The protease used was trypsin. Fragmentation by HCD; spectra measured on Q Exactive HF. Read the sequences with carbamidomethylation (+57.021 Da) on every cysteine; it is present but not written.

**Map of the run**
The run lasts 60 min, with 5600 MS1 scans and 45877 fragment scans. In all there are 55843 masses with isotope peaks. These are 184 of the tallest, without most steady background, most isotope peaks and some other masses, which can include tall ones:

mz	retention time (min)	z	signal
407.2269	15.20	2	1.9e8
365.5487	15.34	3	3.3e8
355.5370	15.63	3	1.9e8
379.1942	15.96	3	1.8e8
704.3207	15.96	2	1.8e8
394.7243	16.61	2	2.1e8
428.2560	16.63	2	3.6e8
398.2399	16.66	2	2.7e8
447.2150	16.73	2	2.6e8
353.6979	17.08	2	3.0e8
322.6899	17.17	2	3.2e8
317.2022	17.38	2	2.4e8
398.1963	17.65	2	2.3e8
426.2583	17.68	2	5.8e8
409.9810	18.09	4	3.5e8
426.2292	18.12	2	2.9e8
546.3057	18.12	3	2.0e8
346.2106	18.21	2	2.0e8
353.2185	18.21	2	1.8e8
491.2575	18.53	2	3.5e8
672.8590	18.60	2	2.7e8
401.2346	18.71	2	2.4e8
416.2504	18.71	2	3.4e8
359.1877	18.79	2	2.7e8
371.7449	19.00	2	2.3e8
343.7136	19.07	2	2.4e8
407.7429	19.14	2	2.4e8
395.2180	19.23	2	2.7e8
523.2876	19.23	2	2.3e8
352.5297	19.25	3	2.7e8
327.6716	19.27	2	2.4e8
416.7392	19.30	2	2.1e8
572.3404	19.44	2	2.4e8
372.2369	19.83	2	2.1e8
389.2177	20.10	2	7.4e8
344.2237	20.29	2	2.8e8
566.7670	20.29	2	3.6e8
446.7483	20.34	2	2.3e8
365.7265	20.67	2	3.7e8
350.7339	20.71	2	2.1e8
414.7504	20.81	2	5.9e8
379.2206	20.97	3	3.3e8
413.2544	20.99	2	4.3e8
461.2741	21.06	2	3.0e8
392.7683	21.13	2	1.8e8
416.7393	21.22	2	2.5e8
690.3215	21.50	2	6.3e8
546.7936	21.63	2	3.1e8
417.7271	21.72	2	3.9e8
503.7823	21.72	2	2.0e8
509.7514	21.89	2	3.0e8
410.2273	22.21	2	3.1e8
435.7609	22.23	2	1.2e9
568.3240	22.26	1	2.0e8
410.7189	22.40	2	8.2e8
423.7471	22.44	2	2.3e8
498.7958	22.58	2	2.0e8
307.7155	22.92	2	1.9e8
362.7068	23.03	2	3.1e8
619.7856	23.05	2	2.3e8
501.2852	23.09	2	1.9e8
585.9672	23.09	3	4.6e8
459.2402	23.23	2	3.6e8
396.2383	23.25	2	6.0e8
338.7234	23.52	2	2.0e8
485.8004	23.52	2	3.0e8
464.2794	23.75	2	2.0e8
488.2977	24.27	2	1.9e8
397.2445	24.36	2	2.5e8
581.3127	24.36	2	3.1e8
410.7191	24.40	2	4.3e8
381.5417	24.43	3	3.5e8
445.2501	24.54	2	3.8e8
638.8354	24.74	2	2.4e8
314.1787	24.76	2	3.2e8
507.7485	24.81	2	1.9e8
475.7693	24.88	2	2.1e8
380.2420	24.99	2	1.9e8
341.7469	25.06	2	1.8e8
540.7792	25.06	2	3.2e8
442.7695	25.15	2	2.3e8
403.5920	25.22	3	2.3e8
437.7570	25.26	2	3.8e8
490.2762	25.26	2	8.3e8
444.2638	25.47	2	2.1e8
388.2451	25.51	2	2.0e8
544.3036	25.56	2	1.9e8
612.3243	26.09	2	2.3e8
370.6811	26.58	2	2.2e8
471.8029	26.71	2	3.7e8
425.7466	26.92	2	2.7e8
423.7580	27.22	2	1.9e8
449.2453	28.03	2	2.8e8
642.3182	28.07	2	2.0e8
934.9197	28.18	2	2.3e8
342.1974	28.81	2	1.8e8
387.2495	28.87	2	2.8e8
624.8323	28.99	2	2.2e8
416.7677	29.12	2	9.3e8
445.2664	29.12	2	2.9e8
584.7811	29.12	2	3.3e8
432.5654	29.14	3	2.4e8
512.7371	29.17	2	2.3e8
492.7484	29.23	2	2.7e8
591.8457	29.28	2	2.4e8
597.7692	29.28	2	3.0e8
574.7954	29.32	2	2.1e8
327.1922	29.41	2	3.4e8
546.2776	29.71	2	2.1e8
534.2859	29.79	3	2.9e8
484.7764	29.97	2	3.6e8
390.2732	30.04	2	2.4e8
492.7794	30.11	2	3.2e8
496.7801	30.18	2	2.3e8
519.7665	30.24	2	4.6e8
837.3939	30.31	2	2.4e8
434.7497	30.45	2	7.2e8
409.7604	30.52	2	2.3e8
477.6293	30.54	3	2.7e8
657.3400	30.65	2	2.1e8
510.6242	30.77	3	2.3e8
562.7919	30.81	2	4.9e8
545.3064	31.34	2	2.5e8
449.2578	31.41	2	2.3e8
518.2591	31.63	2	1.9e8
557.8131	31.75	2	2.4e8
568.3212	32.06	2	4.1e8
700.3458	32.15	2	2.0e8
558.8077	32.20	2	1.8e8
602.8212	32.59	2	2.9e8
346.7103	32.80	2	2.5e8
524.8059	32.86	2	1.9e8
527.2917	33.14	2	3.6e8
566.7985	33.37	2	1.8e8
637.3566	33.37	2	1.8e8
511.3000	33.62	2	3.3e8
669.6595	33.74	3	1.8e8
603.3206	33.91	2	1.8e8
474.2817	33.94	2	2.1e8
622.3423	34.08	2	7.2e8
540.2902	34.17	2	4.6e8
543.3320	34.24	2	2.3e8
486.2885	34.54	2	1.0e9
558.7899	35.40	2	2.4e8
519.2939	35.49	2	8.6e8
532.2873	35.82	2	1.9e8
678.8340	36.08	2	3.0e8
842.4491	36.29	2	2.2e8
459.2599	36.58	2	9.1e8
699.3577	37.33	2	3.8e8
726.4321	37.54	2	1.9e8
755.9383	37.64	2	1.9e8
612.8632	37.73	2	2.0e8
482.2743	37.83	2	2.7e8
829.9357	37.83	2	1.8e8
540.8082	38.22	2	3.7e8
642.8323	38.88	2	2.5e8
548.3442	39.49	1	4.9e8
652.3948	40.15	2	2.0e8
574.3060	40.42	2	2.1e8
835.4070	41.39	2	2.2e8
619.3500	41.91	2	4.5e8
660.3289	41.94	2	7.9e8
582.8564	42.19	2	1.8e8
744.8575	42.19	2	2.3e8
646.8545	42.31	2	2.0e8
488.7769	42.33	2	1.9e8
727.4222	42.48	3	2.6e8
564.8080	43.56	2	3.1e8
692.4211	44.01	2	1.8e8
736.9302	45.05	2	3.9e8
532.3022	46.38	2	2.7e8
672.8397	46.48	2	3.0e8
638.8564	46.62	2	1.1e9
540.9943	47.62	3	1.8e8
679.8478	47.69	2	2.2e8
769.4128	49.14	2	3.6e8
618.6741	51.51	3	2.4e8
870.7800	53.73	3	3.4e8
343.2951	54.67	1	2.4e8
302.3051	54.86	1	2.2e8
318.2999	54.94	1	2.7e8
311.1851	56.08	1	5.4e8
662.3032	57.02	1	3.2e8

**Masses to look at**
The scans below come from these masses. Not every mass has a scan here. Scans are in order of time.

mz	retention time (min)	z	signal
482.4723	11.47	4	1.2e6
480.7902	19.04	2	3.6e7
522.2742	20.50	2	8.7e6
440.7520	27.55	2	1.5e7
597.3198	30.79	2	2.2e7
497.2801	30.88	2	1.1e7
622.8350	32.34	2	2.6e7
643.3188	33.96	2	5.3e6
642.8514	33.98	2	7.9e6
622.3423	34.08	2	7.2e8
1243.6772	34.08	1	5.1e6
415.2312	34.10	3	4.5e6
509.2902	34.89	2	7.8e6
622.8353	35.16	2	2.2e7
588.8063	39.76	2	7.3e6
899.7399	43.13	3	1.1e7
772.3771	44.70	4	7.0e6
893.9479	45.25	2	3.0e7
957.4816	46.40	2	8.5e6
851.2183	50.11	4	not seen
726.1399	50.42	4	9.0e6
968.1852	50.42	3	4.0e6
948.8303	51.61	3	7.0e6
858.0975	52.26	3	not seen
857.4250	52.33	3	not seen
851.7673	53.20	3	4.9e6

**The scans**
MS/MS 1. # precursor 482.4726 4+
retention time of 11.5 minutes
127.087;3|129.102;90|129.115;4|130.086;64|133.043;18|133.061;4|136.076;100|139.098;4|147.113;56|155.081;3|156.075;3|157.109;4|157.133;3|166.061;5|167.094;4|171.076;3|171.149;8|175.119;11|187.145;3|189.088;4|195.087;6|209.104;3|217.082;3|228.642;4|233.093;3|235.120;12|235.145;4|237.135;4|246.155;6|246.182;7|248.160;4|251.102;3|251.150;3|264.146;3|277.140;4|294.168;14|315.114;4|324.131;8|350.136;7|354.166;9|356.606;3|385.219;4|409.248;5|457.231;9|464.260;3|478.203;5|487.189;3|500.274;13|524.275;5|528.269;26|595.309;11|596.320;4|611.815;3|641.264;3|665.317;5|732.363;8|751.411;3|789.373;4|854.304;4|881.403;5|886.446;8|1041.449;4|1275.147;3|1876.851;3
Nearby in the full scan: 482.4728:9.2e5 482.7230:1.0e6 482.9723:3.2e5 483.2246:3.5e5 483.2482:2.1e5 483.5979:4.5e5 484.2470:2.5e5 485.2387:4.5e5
Potential peptides:
#1 RHYAHTDCPGHADYVK 0.99
Labelled peaks:
internal PG-CO	127.087
y1-H2O	129.102
a1	129.115
y1-NH3	130.086
imm. C(cam)	133.043
imm. Y	136.076
y1	147.113
internal PG	155.081
internal GH-CO	167.094
internal TD-CO	189.088
internal GH	195.087
internal AH	209.104
internal TD	217.082
y2	246.182
b2-NH3	277.140
b2	294.168
internal CPG	315.114
internal HAD	324.131
internal ADY	350.136
y3	409.248
b3	457.231
internal PGHAD	478.203
a4	500.274
y4	524.275
b4	528.269
y5	595.309
b5	665.317
y6	732.363
b7	881.403
y8	886.446
b8	1041.449

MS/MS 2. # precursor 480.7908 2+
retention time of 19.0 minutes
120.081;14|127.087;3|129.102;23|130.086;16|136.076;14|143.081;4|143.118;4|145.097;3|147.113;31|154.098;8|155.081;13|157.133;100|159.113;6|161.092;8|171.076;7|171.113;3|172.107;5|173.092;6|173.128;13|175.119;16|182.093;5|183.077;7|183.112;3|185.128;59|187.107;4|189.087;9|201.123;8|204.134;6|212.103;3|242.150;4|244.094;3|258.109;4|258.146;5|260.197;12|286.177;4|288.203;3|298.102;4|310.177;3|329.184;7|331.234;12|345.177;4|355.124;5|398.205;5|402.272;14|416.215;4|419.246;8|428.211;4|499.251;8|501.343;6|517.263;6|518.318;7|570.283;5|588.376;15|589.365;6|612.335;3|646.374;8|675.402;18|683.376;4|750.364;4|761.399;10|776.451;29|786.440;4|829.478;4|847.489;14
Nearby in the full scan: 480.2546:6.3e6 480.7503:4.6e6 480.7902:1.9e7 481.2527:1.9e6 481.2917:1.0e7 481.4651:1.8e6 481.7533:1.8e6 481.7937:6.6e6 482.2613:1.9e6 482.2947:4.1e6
Potential peptides:
#1 LATSSVAAIK 0.99
Labelled peaks:
y1-H2O	129.102
y1-NH3	130.086
internal AA	143.081
internal VA-CO	143.118
internal AT-CO	145.097
y1	147.113
internal AT-H2O	155.081
a2	157.133
internal SV-CO	159.113
internal TS-CO	161.092
internal TS-H2O	171.076
internal VA	171.113
internal AT	173.092
b2	185.128
internal SV	187.107
internal TS	189.087
internal VAA	242.150
internal SVA	258.146
y2	260.197
b3	286.177
internal SVAA	329.184
y3	331.234
internal SSVA	345.177
y4	402.272
y5	501.343
y6	588.376
b7-H2O	612.335
y7	675.402
b8-H2O	683.376
y8	776.451
y9-H2O	829.478
y9	847.489

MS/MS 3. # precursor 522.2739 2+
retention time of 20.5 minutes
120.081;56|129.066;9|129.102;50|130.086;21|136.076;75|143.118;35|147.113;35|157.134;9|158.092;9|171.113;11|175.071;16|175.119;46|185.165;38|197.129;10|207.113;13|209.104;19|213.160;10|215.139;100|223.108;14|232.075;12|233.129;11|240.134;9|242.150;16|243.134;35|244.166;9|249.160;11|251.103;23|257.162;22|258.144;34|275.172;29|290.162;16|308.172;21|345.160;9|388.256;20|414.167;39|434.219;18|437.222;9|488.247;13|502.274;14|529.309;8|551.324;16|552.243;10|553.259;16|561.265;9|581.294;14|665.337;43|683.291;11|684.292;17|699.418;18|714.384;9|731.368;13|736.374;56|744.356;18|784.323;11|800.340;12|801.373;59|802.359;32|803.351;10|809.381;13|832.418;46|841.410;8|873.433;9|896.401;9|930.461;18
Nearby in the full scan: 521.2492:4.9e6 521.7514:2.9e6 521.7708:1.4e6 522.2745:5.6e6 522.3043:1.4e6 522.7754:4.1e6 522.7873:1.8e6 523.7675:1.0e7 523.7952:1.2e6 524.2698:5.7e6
Potential peptides:
#1 LESYYIQK 0.99
Labelled peaks:
y1-H2O	129.102
y1-NH3	130.086
imm. Y	136.076
y1	147.113
a2	215.139
b2	243.134
y2-H2O	257.162
y2-NH3	258.144
y2	275.172
y3	388.256
internal SYY	414.167
y4	551.324
y5	714.384
y7	930.461

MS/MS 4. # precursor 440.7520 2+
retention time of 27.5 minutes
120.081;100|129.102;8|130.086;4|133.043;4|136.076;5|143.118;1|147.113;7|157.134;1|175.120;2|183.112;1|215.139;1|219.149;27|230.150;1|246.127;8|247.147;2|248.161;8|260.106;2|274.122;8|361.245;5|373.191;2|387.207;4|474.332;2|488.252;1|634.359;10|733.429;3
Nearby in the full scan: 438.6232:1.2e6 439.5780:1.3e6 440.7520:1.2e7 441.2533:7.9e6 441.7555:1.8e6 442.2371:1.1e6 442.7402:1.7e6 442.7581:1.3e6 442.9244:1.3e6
Potential peptides:
#1 FVCLLTK 0.99
Labelled peaks:
imm. F	120.081
y1-H2O	129.102
y1-NH3	130.086
imm. C(cam)	133.043
y1	147.113
internal LT	215.139
a2	219.149
y2-H2O	230.150
internal CL-CO	246.127
b2	247.147
y2	248.161
internal VC	260.106
internal CL	274.122
y3	361.245
internal VCL	373.191
internal CLL	387.207
y4	474.332
internal CLLT	488.252
y5	634.359
y6	733.429

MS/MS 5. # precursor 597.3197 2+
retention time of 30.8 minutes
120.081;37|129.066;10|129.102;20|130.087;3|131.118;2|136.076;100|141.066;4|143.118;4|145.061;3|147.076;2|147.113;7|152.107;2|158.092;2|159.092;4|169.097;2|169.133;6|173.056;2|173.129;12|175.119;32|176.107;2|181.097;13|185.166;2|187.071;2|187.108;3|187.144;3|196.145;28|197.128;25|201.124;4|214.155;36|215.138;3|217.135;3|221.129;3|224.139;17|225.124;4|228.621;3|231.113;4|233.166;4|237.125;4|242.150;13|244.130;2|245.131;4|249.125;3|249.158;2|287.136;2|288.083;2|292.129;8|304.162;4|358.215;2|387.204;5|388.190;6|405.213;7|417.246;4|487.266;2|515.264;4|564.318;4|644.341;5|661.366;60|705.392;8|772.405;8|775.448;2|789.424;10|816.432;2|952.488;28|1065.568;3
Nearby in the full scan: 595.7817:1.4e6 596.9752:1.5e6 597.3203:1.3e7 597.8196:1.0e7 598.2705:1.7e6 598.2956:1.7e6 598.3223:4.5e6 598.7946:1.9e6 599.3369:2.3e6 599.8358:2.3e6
Potential peptides:
#1 QLYQPFLER 0.99
Labelled peaks:
imm. F	120.081
imm. Y	136.076
y1-NH3	158.092
y1	175.119
a2	214.155
internal PF-CO	217.135
b2-H2O	224.139
b2-NH3	225.124
b2	242.150
internal PF	245.131
y2-NH3	287.136
internal YQ	292.129
y2	304.162
internal PFL	358.215
b3-H2O	387.204
b3-NH3	388.190
b3	405.213
y3	417.246
b4-H2O	515.264
y4	564.318
y5-NH3	644.341
y5	661.366
y6-NH3	772.405
y6	789.424
y7	952.488
y8	1065.568

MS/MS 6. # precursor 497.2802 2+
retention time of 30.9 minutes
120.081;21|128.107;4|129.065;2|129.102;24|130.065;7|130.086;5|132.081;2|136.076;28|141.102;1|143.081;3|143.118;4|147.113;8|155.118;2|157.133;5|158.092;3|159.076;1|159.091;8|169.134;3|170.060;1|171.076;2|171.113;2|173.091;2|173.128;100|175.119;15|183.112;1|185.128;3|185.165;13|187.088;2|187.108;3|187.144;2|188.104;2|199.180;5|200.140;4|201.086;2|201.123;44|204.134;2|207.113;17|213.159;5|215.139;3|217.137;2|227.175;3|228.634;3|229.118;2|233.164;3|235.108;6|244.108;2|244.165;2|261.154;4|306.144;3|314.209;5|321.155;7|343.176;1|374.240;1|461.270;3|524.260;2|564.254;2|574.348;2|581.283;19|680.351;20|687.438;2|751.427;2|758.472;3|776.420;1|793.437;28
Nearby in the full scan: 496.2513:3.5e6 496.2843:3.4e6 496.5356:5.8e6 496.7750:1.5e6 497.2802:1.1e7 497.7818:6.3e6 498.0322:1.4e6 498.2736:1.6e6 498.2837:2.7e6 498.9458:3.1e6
Potential peptides:
#1 TVIVGWYR 0.99
Labelled peaks:
imm. Y	136.076
y1-NH3	158.092
imm. W	159.091
a2	173.128
y1	175.119
b2-H2O	183.112
internal VI-CO	185.165
b2	201.123
internal VI	213.159
internal GW	244.108
b3	314.209
y2-NH3	321.155
internal VGW	343.176
y3	524.260
y4-NH3	564.254
y4	581.283
y5	680.351
y6	793.437

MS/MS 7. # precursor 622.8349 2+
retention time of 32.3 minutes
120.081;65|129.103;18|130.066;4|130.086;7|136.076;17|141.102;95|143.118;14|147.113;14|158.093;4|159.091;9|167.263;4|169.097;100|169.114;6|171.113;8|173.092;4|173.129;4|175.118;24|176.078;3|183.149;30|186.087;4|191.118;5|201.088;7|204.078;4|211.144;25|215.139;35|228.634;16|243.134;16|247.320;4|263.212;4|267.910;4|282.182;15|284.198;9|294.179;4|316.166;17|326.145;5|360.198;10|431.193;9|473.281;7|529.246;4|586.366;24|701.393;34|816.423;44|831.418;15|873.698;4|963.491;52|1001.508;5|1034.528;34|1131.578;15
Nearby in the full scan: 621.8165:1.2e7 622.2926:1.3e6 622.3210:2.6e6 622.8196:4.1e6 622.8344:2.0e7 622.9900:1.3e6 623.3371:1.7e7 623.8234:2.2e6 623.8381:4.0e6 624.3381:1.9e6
Potential peptides:
#1 IPAFN[Deamidated]DIIGQR 0.99
Labelled peaks:
imm. F	120.081
internal PA-CO	141.102
internal IG-CO	143.118
y1-NH3	158.093
internal PA	169.097
internal IG	171.113
y1	175.118
a2	183.149
internal GQ	186.087
b2	211.144
b3	282.182
internal IIG	284.198
internal PAF	316.166
y3	360.198
internal PAFN[Deamidated]	431.193
y4	473.281
y5	586.366
y6	701.393
y7	816.423
y8	963.491
y9	1034.528
y10	1131.578

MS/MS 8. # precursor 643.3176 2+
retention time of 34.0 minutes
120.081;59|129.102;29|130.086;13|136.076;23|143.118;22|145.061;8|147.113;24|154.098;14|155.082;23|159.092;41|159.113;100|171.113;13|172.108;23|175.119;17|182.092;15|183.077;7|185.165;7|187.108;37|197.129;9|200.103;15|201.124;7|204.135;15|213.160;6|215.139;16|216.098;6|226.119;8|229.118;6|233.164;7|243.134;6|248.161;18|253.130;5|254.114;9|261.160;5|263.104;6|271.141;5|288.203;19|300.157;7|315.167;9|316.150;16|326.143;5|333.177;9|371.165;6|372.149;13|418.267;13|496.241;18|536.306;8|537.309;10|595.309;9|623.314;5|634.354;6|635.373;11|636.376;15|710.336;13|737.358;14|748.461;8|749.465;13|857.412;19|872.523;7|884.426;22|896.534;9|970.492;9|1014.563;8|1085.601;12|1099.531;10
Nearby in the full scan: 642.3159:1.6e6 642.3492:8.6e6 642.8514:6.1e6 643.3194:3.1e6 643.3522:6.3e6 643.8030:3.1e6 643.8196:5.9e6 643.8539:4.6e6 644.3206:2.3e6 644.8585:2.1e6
Potential peptides:
#1 SVELFDVYEGK 0.99
Labelled peaks:
imm. F	120.081
y1-H2O	129.102
y1-NH3	130.086
imm. Y	136.076
y1	147.113
a2	159.113
b2	187.108
internal VE-CO	201.124
y2	204.135
internal EL-CO	215.139
internal VE	229.118
internal LF-CO	233.164
internal EL	243.134
internal LF	261.160
internal FD	263.104
y3-H2O	315.167
b3	316.150
y3	333.177
y4	496.241
y5	595.309
y6	710.336
y7	857.412
y8	970.492
y9	1099.531

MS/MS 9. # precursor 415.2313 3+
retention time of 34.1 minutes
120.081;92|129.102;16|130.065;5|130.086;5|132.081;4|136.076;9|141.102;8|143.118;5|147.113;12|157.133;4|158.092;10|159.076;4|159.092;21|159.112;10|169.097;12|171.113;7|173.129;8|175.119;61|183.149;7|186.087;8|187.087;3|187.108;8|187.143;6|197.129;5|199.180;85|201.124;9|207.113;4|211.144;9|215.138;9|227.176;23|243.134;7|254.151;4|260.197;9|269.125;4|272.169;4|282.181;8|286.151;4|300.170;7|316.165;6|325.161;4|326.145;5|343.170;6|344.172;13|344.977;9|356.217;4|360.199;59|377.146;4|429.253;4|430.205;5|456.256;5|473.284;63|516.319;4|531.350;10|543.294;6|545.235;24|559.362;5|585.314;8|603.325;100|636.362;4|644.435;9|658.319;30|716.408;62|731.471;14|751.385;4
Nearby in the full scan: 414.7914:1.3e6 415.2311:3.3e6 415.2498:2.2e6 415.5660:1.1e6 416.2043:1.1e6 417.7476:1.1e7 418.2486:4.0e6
Compared with scan 7, the neutral mass is about 0.98 Da lighter. Shared peaks include that scan's b2, b3, y1, y3 and y4.
Potential peptides:
#1 IPAFNDIIGQR 0.99
Labelled peaks:
imm. F	120.081
y1-NH3	158.092
y1	175.119
a2	183.149
b2	211.144
b3	282.181
y2-NH3	286.151
internal PAF	316.165
y3-NH3	343.170
y3	360.199
internal FND	377.146
b4	429.253
y4-NH3	456.256
y4	473.284
b5	543.294
internal PAFND	545.235
b6	658.319

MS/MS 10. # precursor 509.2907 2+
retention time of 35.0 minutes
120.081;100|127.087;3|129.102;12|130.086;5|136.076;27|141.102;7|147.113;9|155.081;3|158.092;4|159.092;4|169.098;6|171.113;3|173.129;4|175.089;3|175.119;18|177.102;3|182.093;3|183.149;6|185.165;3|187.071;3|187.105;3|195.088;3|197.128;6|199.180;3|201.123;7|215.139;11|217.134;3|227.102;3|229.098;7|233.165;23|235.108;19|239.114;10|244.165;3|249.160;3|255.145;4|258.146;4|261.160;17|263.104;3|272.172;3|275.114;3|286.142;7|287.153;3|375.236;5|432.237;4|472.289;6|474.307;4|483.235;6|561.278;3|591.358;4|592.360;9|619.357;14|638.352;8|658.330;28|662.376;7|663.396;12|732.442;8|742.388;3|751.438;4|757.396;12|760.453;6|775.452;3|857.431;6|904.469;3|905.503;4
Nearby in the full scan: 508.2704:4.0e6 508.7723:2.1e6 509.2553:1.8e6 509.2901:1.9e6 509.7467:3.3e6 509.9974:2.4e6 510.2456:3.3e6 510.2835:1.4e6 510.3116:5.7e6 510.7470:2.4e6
Potential peptides:
#1 ADVLFSIPR 0.90
Labelled peaks:
imm. F	120.081
y1-NH3	158.092
y1	175.119
b2	187.071
y2-NH3	255.145
a3	258.146
y2	272.172
b3	286.142
y4	472.289
y5	619.357
y6	732.442

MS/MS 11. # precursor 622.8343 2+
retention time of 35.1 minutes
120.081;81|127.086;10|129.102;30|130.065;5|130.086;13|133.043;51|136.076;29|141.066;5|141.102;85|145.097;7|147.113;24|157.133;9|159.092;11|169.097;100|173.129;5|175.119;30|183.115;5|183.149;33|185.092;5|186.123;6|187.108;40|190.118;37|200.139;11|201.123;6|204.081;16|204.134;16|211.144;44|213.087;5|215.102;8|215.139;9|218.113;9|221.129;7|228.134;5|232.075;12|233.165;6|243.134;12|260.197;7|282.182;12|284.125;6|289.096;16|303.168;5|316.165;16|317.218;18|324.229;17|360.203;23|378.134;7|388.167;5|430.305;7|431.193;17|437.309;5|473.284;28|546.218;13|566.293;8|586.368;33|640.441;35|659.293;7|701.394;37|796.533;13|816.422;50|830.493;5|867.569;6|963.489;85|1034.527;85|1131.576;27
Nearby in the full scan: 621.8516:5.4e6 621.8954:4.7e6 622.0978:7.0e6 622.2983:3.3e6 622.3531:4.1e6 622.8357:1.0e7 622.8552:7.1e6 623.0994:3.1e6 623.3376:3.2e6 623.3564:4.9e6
The same precursor as scan 7, but 3 min later. Shared peaks include that scan's y3, y4, y5, y6, y7, y8, y9 and y10.
Potential peptides:
#1 IPAFN[Deamidated]DIIGQR 0.99
Labelled peaks:
imm. F	120.081
internal PA-CO	141.102
internal PA	169.097
y1	175.119
a2	183.149
b2	211.144
b3	282.182
internal PAF	316.165
y3	360.203
internal PAFN[Deamidated]	431.193
y4	473.284
internal PAFN[Deamidated]D	546.218
y10++	566.293
y5	586.368
y6	701.394
y7	816.422
y8	963.489
y9	1034.527
y10	1131.576

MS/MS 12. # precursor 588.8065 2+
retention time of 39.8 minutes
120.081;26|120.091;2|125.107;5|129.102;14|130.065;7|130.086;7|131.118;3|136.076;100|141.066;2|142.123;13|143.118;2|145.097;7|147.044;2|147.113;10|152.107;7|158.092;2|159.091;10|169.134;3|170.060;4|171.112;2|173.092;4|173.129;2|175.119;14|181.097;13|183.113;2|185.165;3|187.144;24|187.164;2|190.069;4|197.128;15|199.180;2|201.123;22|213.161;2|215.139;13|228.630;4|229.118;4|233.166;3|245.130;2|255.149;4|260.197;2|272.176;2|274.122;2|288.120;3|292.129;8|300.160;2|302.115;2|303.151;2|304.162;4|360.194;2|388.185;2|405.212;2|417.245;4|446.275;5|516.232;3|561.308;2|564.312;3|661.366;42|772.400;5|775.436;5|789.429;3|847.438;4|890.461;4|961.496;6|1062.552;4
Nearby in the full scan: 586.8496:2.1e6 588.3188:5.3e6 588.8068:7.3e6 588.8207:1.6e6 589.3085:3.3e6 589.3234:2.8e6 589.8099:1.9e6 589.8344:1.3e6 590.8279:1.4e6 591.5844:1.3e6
Against scan 5, the neutral mass is about 17.03 Da lighter. The peaks in common include that scan's y1, y2, y3, y4, y5 and y6. Shifted by that mass: that scan's b3 to 388.185.
Potential peptides:
#1 [Gln->pyro-Glu]-QLYQPFLER 0.99
Labelled peaks:
imm. F	120.081
imm. Y	136.076
y1-NH3	158.092
y1	175.119
a2	197.128
internal PF	245.130
internal YQ	292.129
y2	304.162
a3	360.194
b3	388.185
internal LYQ	405.212
y3	417.245
y4	564.312
y5	661.366
y6-NH3	772.400
y6	789.429

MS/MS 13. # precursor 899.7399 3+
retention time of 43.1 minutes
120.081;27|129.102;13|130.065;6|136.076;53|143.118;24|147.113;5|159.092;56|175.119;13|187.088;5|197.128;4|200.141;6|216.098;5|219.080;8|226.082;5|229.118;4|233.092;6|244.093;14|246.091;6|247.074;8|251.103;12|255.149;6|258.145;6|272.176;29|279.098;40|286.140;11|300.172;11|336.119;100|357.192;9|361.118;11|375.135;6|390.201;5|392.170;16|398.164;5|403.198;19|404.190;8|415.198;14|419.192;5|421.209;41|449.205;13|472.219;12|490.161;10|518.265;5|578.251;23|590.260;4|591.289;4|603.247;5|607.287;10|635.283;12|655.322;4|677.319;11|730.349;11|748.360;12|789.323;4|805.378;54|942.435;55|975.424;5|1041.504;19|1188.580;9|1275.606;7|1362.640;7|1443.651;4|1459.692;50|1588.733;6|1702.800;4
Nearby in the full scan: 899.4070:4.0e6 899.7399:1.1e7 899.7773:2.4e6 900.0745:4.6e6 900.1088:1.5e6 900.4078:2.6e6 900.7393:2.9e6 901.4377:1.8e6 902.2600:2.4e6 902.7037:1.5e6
Potential peptides:
#1 YDGIWIDMNEPSSFVHGAVWGCR via the M+1 peak 0.98
Labelled peaks:
imm. F	120.081
imm. Y	136.076
imm. W	159.092
y1	175.119
internal NE-CO	216.098
internal DM-CO	219.080
internal NE-H2O	226.082
internal ID	229.118
internal NE	244.093
internal MN	246.091
internal DM	247.074
a2	251.103
internal IW-CO	272.176
b2	279.098
internal DGI	286.140
internal IW	300.172
b3	336.119
internal GIW	357.192
internal DMN	361.118
internal MNE	375.135
y3	392.170
internal WID	415.198
internal PSSF	419.192
a4	421.209
b4	449.205
internal DGIW	472.219
internal DMNE	490.161
internal PSSFV	518.265
y4	578.251
a5	607.287
b5	635.283
internal PSSFVH	655.322
y5	677.319
y13++	730.349
b6	748.360
y7	805.378
y8	942.435
y9	1041.504
y10	1188.580
y11	1275.606
y12	1362.640
y13	1459.692
y14	1588.733

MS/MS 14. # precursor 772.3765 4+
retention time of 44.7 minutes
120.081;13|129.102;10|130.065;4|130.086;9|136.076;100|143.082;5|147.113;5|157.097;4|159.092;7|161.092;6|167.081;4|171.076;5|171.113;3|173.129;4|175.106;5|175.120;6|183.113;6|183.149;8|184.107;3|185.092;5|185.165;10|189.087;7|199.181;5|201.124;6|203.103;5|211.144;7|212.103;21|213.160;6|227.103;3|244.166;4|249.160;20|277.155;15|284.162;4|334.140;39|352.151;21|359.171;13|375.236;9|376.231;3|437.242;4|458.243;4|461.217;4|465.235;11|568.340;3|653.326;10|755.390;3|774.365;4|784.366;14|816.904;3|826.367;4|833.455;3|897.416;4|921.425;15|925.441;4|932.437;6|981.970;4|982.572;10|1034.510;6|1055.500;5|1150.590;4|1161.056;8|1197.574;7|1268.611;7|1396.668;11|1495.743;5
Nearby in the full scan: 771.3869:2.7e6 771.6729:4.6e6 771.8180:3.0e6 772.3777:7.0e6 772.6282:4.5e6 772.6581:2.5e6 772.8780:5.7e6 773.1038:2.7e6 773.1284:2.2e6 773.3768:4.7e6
Potential peptides:
#1 STYLVTTPNFVACHVQAYLHMYDVTR 0.99
Labelled peaks:
imm. F	120.081
imm. Y	136.076
a2	161.092
b2-H2O	171.076
internal VA	171.113
internal VT-CO	173.129
internal TT-CO	175.106
y1	175.120
internal VT-H2O	183.113
internal PN-CO	184.107
internal TT-H2O	185.092
internal LV-CO	185.165
b2	189.087
internal VT	201.124
internal TT	203.103
internal PN	212.103
internal LV	213.160
internal YL-CO	249.160
internal YL	277.155
b3-H2O	334.140
b3	352.151
internal PNF	359.171
y3	375.236
a4	437.242
internal PNFV	458.243
y7++	461.217
b4	465.235
y5	653.326
y19+++	774.365
y6	784.366
y13++	816.904
y7	921.425
y15++	932.437
y16++	981.970
y8	1034.510
y17++	1055.500
y19++	1161.056
y9	1197.574
y10	1268.611
y11	1396.668
y12	1495.743

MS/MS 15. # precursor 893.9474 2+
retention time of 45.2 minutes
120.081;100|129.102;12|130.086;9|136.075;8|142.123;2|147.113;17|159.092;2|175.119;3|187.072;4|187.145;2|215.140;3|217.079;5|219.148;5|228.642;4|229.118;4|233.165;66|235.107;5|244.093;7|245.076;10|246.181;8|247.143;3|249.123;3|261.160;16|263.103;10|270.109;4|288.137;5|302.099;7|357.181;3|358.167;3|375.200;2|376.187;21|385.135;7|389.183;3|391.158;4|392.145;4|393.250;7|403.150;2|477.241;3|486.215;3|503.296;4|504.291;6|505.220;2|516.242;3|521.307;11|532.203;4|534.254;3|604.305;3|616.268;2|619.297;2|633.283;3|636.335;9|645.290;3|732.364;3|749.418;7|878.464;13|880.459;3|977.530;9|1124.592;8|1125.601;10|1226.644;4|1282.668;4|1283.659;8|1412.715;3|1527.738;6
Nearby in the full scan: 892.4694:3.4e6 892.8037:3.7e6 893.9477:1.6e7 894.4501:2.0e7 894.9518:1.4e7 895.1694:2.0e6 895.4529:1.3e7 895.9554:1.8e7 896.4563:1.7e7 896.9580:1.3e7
Potential peptides:
#1 LFDEGTFVELDQFVK 0.99
Labelled peaks:
imm. F	120.081
y1-H2O	129.102
y1-NH3	130.086
y1	147.113
internal EG	187.072
internal FV-CO	219.148
internal VE	229.118
a2	233.165
internal FD-CO	235.107
internal DQ	244.093
internal DE	245.076
y2	246.181
internal FV	247.143
internal TF	249.123
b2	261.160
internal FD	263.103
internal DEG	302.099
internal QFV	375.200
b3	376.187
internal DQF	391.158
internal FDE	392.145
y3	393.250
y4-H2O	503.296
y4	521.307
y5	636.335
b6-H2O	645.290
y6	749.418
y7	878.464
y8	977.530
y9	1124.592
y9 isotope	1125.601
y11	1282.668

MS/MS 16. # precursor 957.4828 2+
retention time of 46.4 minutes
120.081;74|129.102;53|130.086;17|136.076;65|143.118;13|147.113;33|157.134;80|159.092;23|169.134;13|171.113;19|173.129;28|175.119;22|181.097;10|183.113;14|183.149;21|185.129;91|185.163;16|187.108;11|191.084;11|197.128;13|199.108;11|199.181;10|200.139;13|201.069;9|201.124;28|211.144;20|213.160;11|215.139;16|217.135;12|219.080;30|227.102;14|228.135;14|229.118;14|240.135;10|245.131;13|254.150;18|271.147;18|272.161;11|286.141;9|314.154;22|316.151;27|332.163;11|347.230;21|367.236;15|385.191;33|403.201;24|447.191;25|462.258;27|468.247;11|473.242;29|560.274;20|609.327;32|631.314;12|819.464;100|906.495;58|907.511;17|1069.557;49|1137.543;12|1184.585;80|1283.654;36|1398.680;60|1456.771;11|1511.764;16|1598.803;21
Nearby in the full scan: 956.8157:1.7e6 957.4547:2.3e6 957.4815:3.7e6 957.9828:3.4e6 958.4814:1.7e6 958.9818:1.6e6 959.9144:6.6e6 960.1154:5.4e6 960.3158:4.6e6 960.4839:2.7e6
Potential peptides:
#1 ALMSLDVDYSPLFDSLK 0.99
Labelled peaks:
imm. F	120.081
y1-H2O	129.102
y1-NH3	130.086
imm. Y	136.076
y1	147.113
a2	157.134
internal SL-CO	173.129
internal SL-H2O	183.113
internal PL-CO	183.149
b2	185.129
internal MS-CO	191.084
internal MS-H2O	201.069
internal SL	201.124
internal PL	211.144
internal LM-CO	217.135
internal MS	219.080
internal LD	229.118
internal LM	245.131
internal LMS-H2O	314.154
internal SLD	316.151
internal LMS	332.163
y3	347.230
b4-H2O	385.191
b4	403.201
internal MSLD	447.191
y4	462.258
internal PLFD	473.242
internal PLFDS	560.274
y5	609.327
b6	631.314
y7	819.464
y8	906.495
y9	1069.557
y10	1184.585
y11	1283.654
y12	1398.680
y13	1511.764
y14	1598.803

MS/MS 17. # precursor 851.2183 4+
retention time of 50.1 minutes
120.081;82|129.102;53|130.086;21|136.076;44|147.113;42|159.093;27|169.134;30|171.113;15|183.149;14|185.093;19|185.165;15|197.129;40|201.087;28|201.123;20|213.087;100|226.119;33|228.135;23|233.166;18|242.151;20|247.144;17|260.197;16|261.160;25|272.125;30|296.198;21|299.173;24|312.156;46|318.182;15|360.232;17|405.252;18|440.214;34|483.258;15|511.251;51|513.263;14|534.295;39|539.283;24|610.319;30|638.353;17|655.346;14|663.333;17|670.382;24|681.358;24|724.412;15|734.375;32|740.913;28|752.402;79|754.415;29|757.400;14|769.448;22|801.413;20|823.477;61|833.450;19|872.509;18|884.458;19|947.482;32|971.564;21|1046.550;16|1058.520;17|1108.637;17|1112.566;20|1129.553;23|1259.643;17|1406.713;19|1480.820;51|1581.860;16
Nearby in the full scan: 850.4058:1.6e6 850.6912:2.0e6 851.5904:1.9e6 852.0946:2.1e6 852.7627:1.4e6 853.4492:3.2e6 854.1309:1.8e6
Potential peptides: not identified

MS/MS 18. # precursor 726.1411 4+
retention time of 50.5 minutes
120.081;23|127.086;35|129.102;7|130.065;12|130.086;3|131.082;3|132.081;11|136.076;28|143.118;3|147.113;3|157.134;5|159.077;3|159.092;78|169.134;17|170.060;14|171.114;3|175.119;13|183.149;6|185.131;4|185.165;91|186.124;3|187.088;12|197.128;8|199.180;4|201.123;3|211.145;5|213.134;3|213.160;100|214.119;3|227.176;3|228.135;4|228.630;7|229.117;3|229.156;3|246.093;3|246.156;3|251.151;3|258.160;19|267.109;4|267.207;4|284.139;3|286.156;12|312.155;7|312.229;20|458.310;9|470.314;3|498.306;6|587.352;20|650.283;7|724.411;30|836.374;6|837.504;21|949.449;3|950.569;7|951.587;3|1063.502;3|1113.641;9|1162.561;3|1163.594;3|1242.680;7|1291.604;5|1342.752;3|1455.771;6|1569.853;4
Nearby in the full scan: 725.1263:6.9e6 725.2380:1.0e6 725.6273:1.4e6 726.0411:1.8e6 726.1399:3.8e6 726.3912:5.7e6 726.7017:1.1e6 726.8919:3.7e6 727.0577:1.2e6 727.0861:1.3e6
Potential peptides:
#1 VLVWPVDNSHWLNVEYILHELVAR 0.99
Labelled peaks:
imm. Y	136.076
internal VA-CO	143.118
imm. W	159.092
internal PV-CO	169.134
internal VA	171.114
y1	175.119
a2	185.165
internal NV-CO	186.124
internal PV	197.128
internal IL-CO	199.180
internal VE-CO	201.123
b2	213.160
internal NV	214.119
internal IL	227.176
internal LN	228.135
internal VE	229.117
y2	246.156
internal LH	251.151
internal VW-CO	258.160
internal HE	267.109
internal WP	284.139
internal VW	286.156
internal PVD	312.155
b3	312.229
y4	458.310
a4	470.314
b4	498.306
y5	587.352
y6	724.411
y7	837.504
y8	950.569
y9	1113.641
y10	1242.680

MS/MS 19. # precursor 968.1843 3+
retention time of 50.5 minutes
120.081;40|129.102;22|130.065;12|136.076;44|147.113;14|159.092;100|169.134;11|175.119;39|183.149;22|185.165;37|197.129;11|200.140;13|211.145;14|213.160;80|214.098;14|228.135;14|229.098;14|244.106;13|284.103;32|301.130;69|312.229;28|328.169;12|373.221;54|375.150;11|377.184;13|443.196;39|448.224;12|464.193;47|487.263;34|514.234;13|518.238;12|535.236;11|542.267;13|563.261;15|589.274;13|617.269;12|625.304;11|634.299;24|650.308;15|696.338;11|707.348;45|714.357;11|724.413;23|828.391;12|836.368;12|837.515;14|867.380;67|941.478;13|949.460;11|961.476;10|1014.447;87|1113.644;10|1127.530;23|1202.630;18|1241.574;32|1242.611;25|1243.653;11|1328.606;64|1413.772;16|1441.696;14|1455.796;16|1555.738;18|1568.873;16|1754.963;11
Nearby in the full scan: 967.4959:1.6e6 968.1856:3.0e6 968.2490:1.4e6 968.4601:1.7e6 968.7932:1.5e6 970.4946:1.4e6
Potential peptides:
#1 VLVWPVDNSHWLNVEYILHELVAR via the M+1 peak 0.90
Labelled peaks:
imm. Y	136.076
imm. W	159.092
y1	175.119
a2	185.165
b2	213.160
b3	312.229
y6	724.413
y9	1113.644
y20++	1202.630
y12	1455.796
y13	1568.873
y14	1754.963

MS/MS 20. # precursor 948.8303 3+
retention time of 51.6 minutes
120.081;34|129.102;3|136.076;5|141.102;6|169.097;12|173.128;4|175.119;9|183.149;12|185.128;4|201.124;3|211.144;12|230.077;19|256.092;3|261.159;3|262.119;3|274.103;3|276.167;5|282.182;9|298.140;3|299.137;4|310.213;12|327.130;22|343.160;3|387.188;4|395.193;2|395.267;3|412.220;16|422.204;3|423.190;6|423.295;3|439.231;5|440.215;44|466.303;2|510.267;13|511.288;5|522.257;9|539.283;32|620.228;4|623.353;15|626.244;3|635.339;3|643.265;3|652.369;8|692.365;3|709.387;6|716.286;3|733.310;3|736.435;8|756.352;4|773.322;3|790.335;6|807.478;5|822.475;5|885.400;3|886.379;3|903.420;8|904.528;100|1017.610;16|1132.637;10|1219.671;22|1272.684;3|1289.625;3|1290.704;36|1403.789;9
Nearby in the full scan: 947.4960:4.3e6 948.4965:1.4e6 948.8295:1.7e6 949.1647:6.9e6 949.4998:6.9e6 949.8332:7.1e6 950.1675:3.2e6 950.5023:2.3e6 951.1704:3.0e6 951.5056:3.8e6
Potential peptides:
#1 DNPLVIGLGDGENFIASDIPAIIAYTR 0.98
Labelled peaks:
imm. F	120.081
imm. Y	136.076
internal PA-CO	141.102
internal PA	169.097
y1	175.119
internal PL-CO	183.149
internal IA	185.128
internal PL	211.144
b2	230.077
internal ASD-H2O	256.092
internal FI	261.159
internal NF	262.119
internal ASD	274.103
y2	276.167
internal IPA	282.182
a3	299.137
internal PLV	310.213
b3	327.130
internal GLGD	343.160
internal IASD	387.188
internal IPAI	395.267
a4	412.220
b4-H2O	422.204
b4-NH3	423.190
internal PLVI	423.295
y3	439.231
b4	440.215
internal PAIIA	466.303
y4	510.267
a5	511.288
b5-NH3	522.257
b5	539.283
y5	623.353
b6-NH3	635.339
b6	652.369
b7-NH3	692.365
b7	709.387
y6	736.435
y7	807.478
b8	822.475
y8	904.528
y9	1017.610
y10	1132.637
y11	1219.671
y12-H2O	1272.684
y12	1290.704
y13	1403.789

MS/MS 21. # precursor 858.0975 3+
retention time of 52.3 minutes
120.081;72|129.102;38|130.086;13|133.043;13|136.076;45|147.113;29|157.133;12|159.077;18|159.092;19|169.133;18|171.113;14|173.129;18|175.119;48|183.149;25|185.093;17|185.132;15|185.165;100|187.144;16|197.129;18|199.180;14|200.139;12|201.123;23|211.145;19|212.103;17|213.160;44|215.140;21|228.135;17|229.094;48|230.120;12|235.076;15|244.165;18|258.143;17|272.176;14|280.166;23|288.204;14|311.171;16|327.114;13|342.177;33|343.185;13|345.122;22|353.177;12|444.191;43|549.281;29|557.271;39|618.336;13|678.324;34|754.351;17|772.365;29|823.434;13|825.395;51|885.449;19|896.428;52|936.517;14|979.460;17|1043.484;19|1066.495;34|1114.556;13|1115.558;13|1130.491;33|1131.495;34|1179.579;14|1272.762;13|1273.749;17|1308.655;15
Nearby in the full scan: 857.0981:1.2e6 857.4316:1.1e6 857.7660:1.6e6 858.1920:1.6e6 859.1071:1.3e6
Potential peptides:
#1 VIPSCVIGSAITGALSM[Oxidation]AFECTLR via the M+3 peak 0.90
Labelled peaks:
imm. F	120.081
imm. C(cam)	133.043
y1	175.119
a2	185.165
b2	213.160
internal IGS	258.143
y2	288.204
internal PSC-H2O	327.114
internal PSC	345.122
internal PSCV	444.191
y4	549.281
b5	557.271
y5	678.324
y6	825.395
y7	896.428
y9-CH4SO	1066.495
y9	1130.491
y9 isotope	1131.495
y10-CH4SO	1179.579

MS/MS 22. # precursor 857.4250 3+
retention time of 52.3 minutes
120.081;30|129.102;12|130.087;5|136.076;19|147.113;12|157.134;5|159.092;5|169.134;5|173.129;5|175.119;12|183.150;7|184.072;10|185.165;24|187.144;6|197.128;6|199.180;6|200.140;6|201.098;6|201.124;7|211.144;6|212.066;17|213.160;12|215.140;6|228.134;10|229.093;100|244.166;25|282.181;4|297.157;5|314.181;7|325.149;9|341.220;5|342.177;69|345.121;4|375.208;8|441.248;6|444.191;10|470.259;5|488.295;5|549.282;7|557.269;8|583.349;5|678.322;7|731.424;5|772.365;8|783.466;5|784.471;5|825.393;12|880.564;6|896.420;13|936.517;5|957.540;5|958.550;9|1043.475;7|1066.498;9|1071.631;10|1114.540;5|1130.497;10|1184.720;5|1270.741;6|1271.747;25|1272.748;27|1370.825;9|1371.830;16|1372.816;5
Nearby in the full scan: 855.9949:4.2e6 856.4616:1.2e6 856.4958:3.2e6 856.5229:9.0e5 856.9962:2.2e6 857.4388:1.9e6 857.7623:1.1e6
Potential peptides:
#1 VIPSCVIGSAITGALSM[Oxidation]AFECTLR via the M+1 peak 0.90
Labelled peaks:
imm. F	120.081
y1	175.119
a2	185.165
b2	213.160
y4	549.282
y5	678.322
y6	825.393
y8	1043.475
y9-CH4SO	1066.498
y9	1130.497

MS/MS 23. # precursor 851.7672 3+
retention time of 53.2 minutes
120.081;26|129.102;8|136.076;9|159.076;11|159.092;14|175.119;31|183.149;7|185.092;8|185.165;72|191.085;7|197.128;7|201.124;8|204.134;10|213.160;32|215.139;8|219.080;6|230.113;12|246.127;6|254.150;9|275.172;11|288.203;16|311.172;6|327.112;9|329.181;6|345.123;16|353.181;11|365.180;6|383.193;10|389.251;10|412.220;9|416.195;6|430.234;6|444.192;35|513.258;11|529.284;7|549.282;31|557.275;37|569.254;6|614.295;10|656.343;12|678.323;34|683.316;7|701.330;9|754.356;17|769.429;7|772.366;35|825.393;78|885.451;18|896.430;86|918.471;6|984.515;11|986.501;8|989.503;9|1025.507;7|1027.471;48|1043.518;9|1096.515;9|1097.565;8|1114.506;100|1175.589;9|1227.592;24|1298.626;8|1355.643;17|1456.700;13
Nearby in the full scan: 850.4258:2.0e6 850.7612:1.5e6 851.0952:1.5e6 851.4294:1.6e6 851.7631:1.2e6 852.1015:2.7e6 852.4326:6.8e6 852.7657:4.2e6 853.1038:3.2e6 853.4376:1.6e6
Potential peptides:
#1 VIPSCVIGSAITGALSMAFECTLR 0.99
Labelled peaks:
imm. F	120.081
internal SA	159.076
y1	175.119
internal PS	185.092
a2	185.165
internal SM-CO	191.085
internal IT-H2O	197.128
internal LS	201.124
b2	213.160
internal IT	215.139
internal SM	219.080
internal TGA	230.113
y2	288.203
internal PSC-H2O	327.112
internal IGSA	329.181
internal PSC	345.123
y3	389.251
internal PSCV	444.192
a5	529.284
y4	549.282
b5	557.275
y10++	614.295
b6	656.343
y5	678.323
b7	769.429
y6	825.393
y7	896.430
b10	984.515
y8	1027.471
y9	1114.506
y10	1227.592
y11	1298.626
y12	1355.643
y13	1456.700

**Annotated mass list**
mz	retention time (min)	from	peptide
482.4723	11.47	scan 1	RHYAHTDCPGHADYVK
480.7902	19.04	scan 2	LATSSVAAIK
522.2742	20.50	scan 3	LESYYIQK
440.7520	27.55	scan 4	FVCLLTK
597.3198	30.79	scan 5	QLYQPFLER
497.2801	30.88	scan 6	TVIVGWYR
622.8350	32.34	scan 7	IPAFN[Deamidated]DIIGQR
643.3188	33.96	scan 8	SVELFDVYEGK
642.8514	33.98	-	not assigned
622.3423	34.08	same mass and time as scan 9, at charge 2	IPAFNDIIGQR
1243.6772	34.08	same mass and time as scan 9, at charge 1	IPAFNDIIGQR
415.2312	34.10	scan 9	IPAFNDIIGQR
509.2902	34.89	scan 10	ADVLFSIPR
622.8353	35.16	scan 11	IPAFN[Deamidated]DIIGQR
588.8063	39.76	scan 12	[Gln->pyro-Glu]-QLYQPFLER
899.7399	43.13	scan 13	YDGIWIDMNEPSSFVHGAVWGCR via the M+1 peak
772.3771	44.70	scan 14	STYLVTTPNFVACHVQAYLHMYDVTR
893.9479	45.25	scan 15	LFDEGTFVELDQFVK
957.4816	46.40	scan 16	ALMSLDVDYSPLFDSLK
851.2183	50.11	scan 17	not assigned
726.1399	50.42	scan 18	VLVWPVDNSHWLNVEYILHELVAR
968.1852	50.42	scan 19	VLVWPVDNSHWLNVEYILHELVAR via the M+1 peak
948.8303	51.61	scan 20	DNPLVIGLGDGENFIASDIPAIIAYTR
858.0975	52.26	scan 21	VIPSCVIGSAITGALSM[Oxidation]AFECTLR via the M+3 peak
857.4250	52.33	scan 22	VIPSCVIGSAITGALSM[Oxidation]AFECTLR via the M+1 peak
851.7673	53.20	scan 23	VIPSCVIGSAITGALSMAFECTLR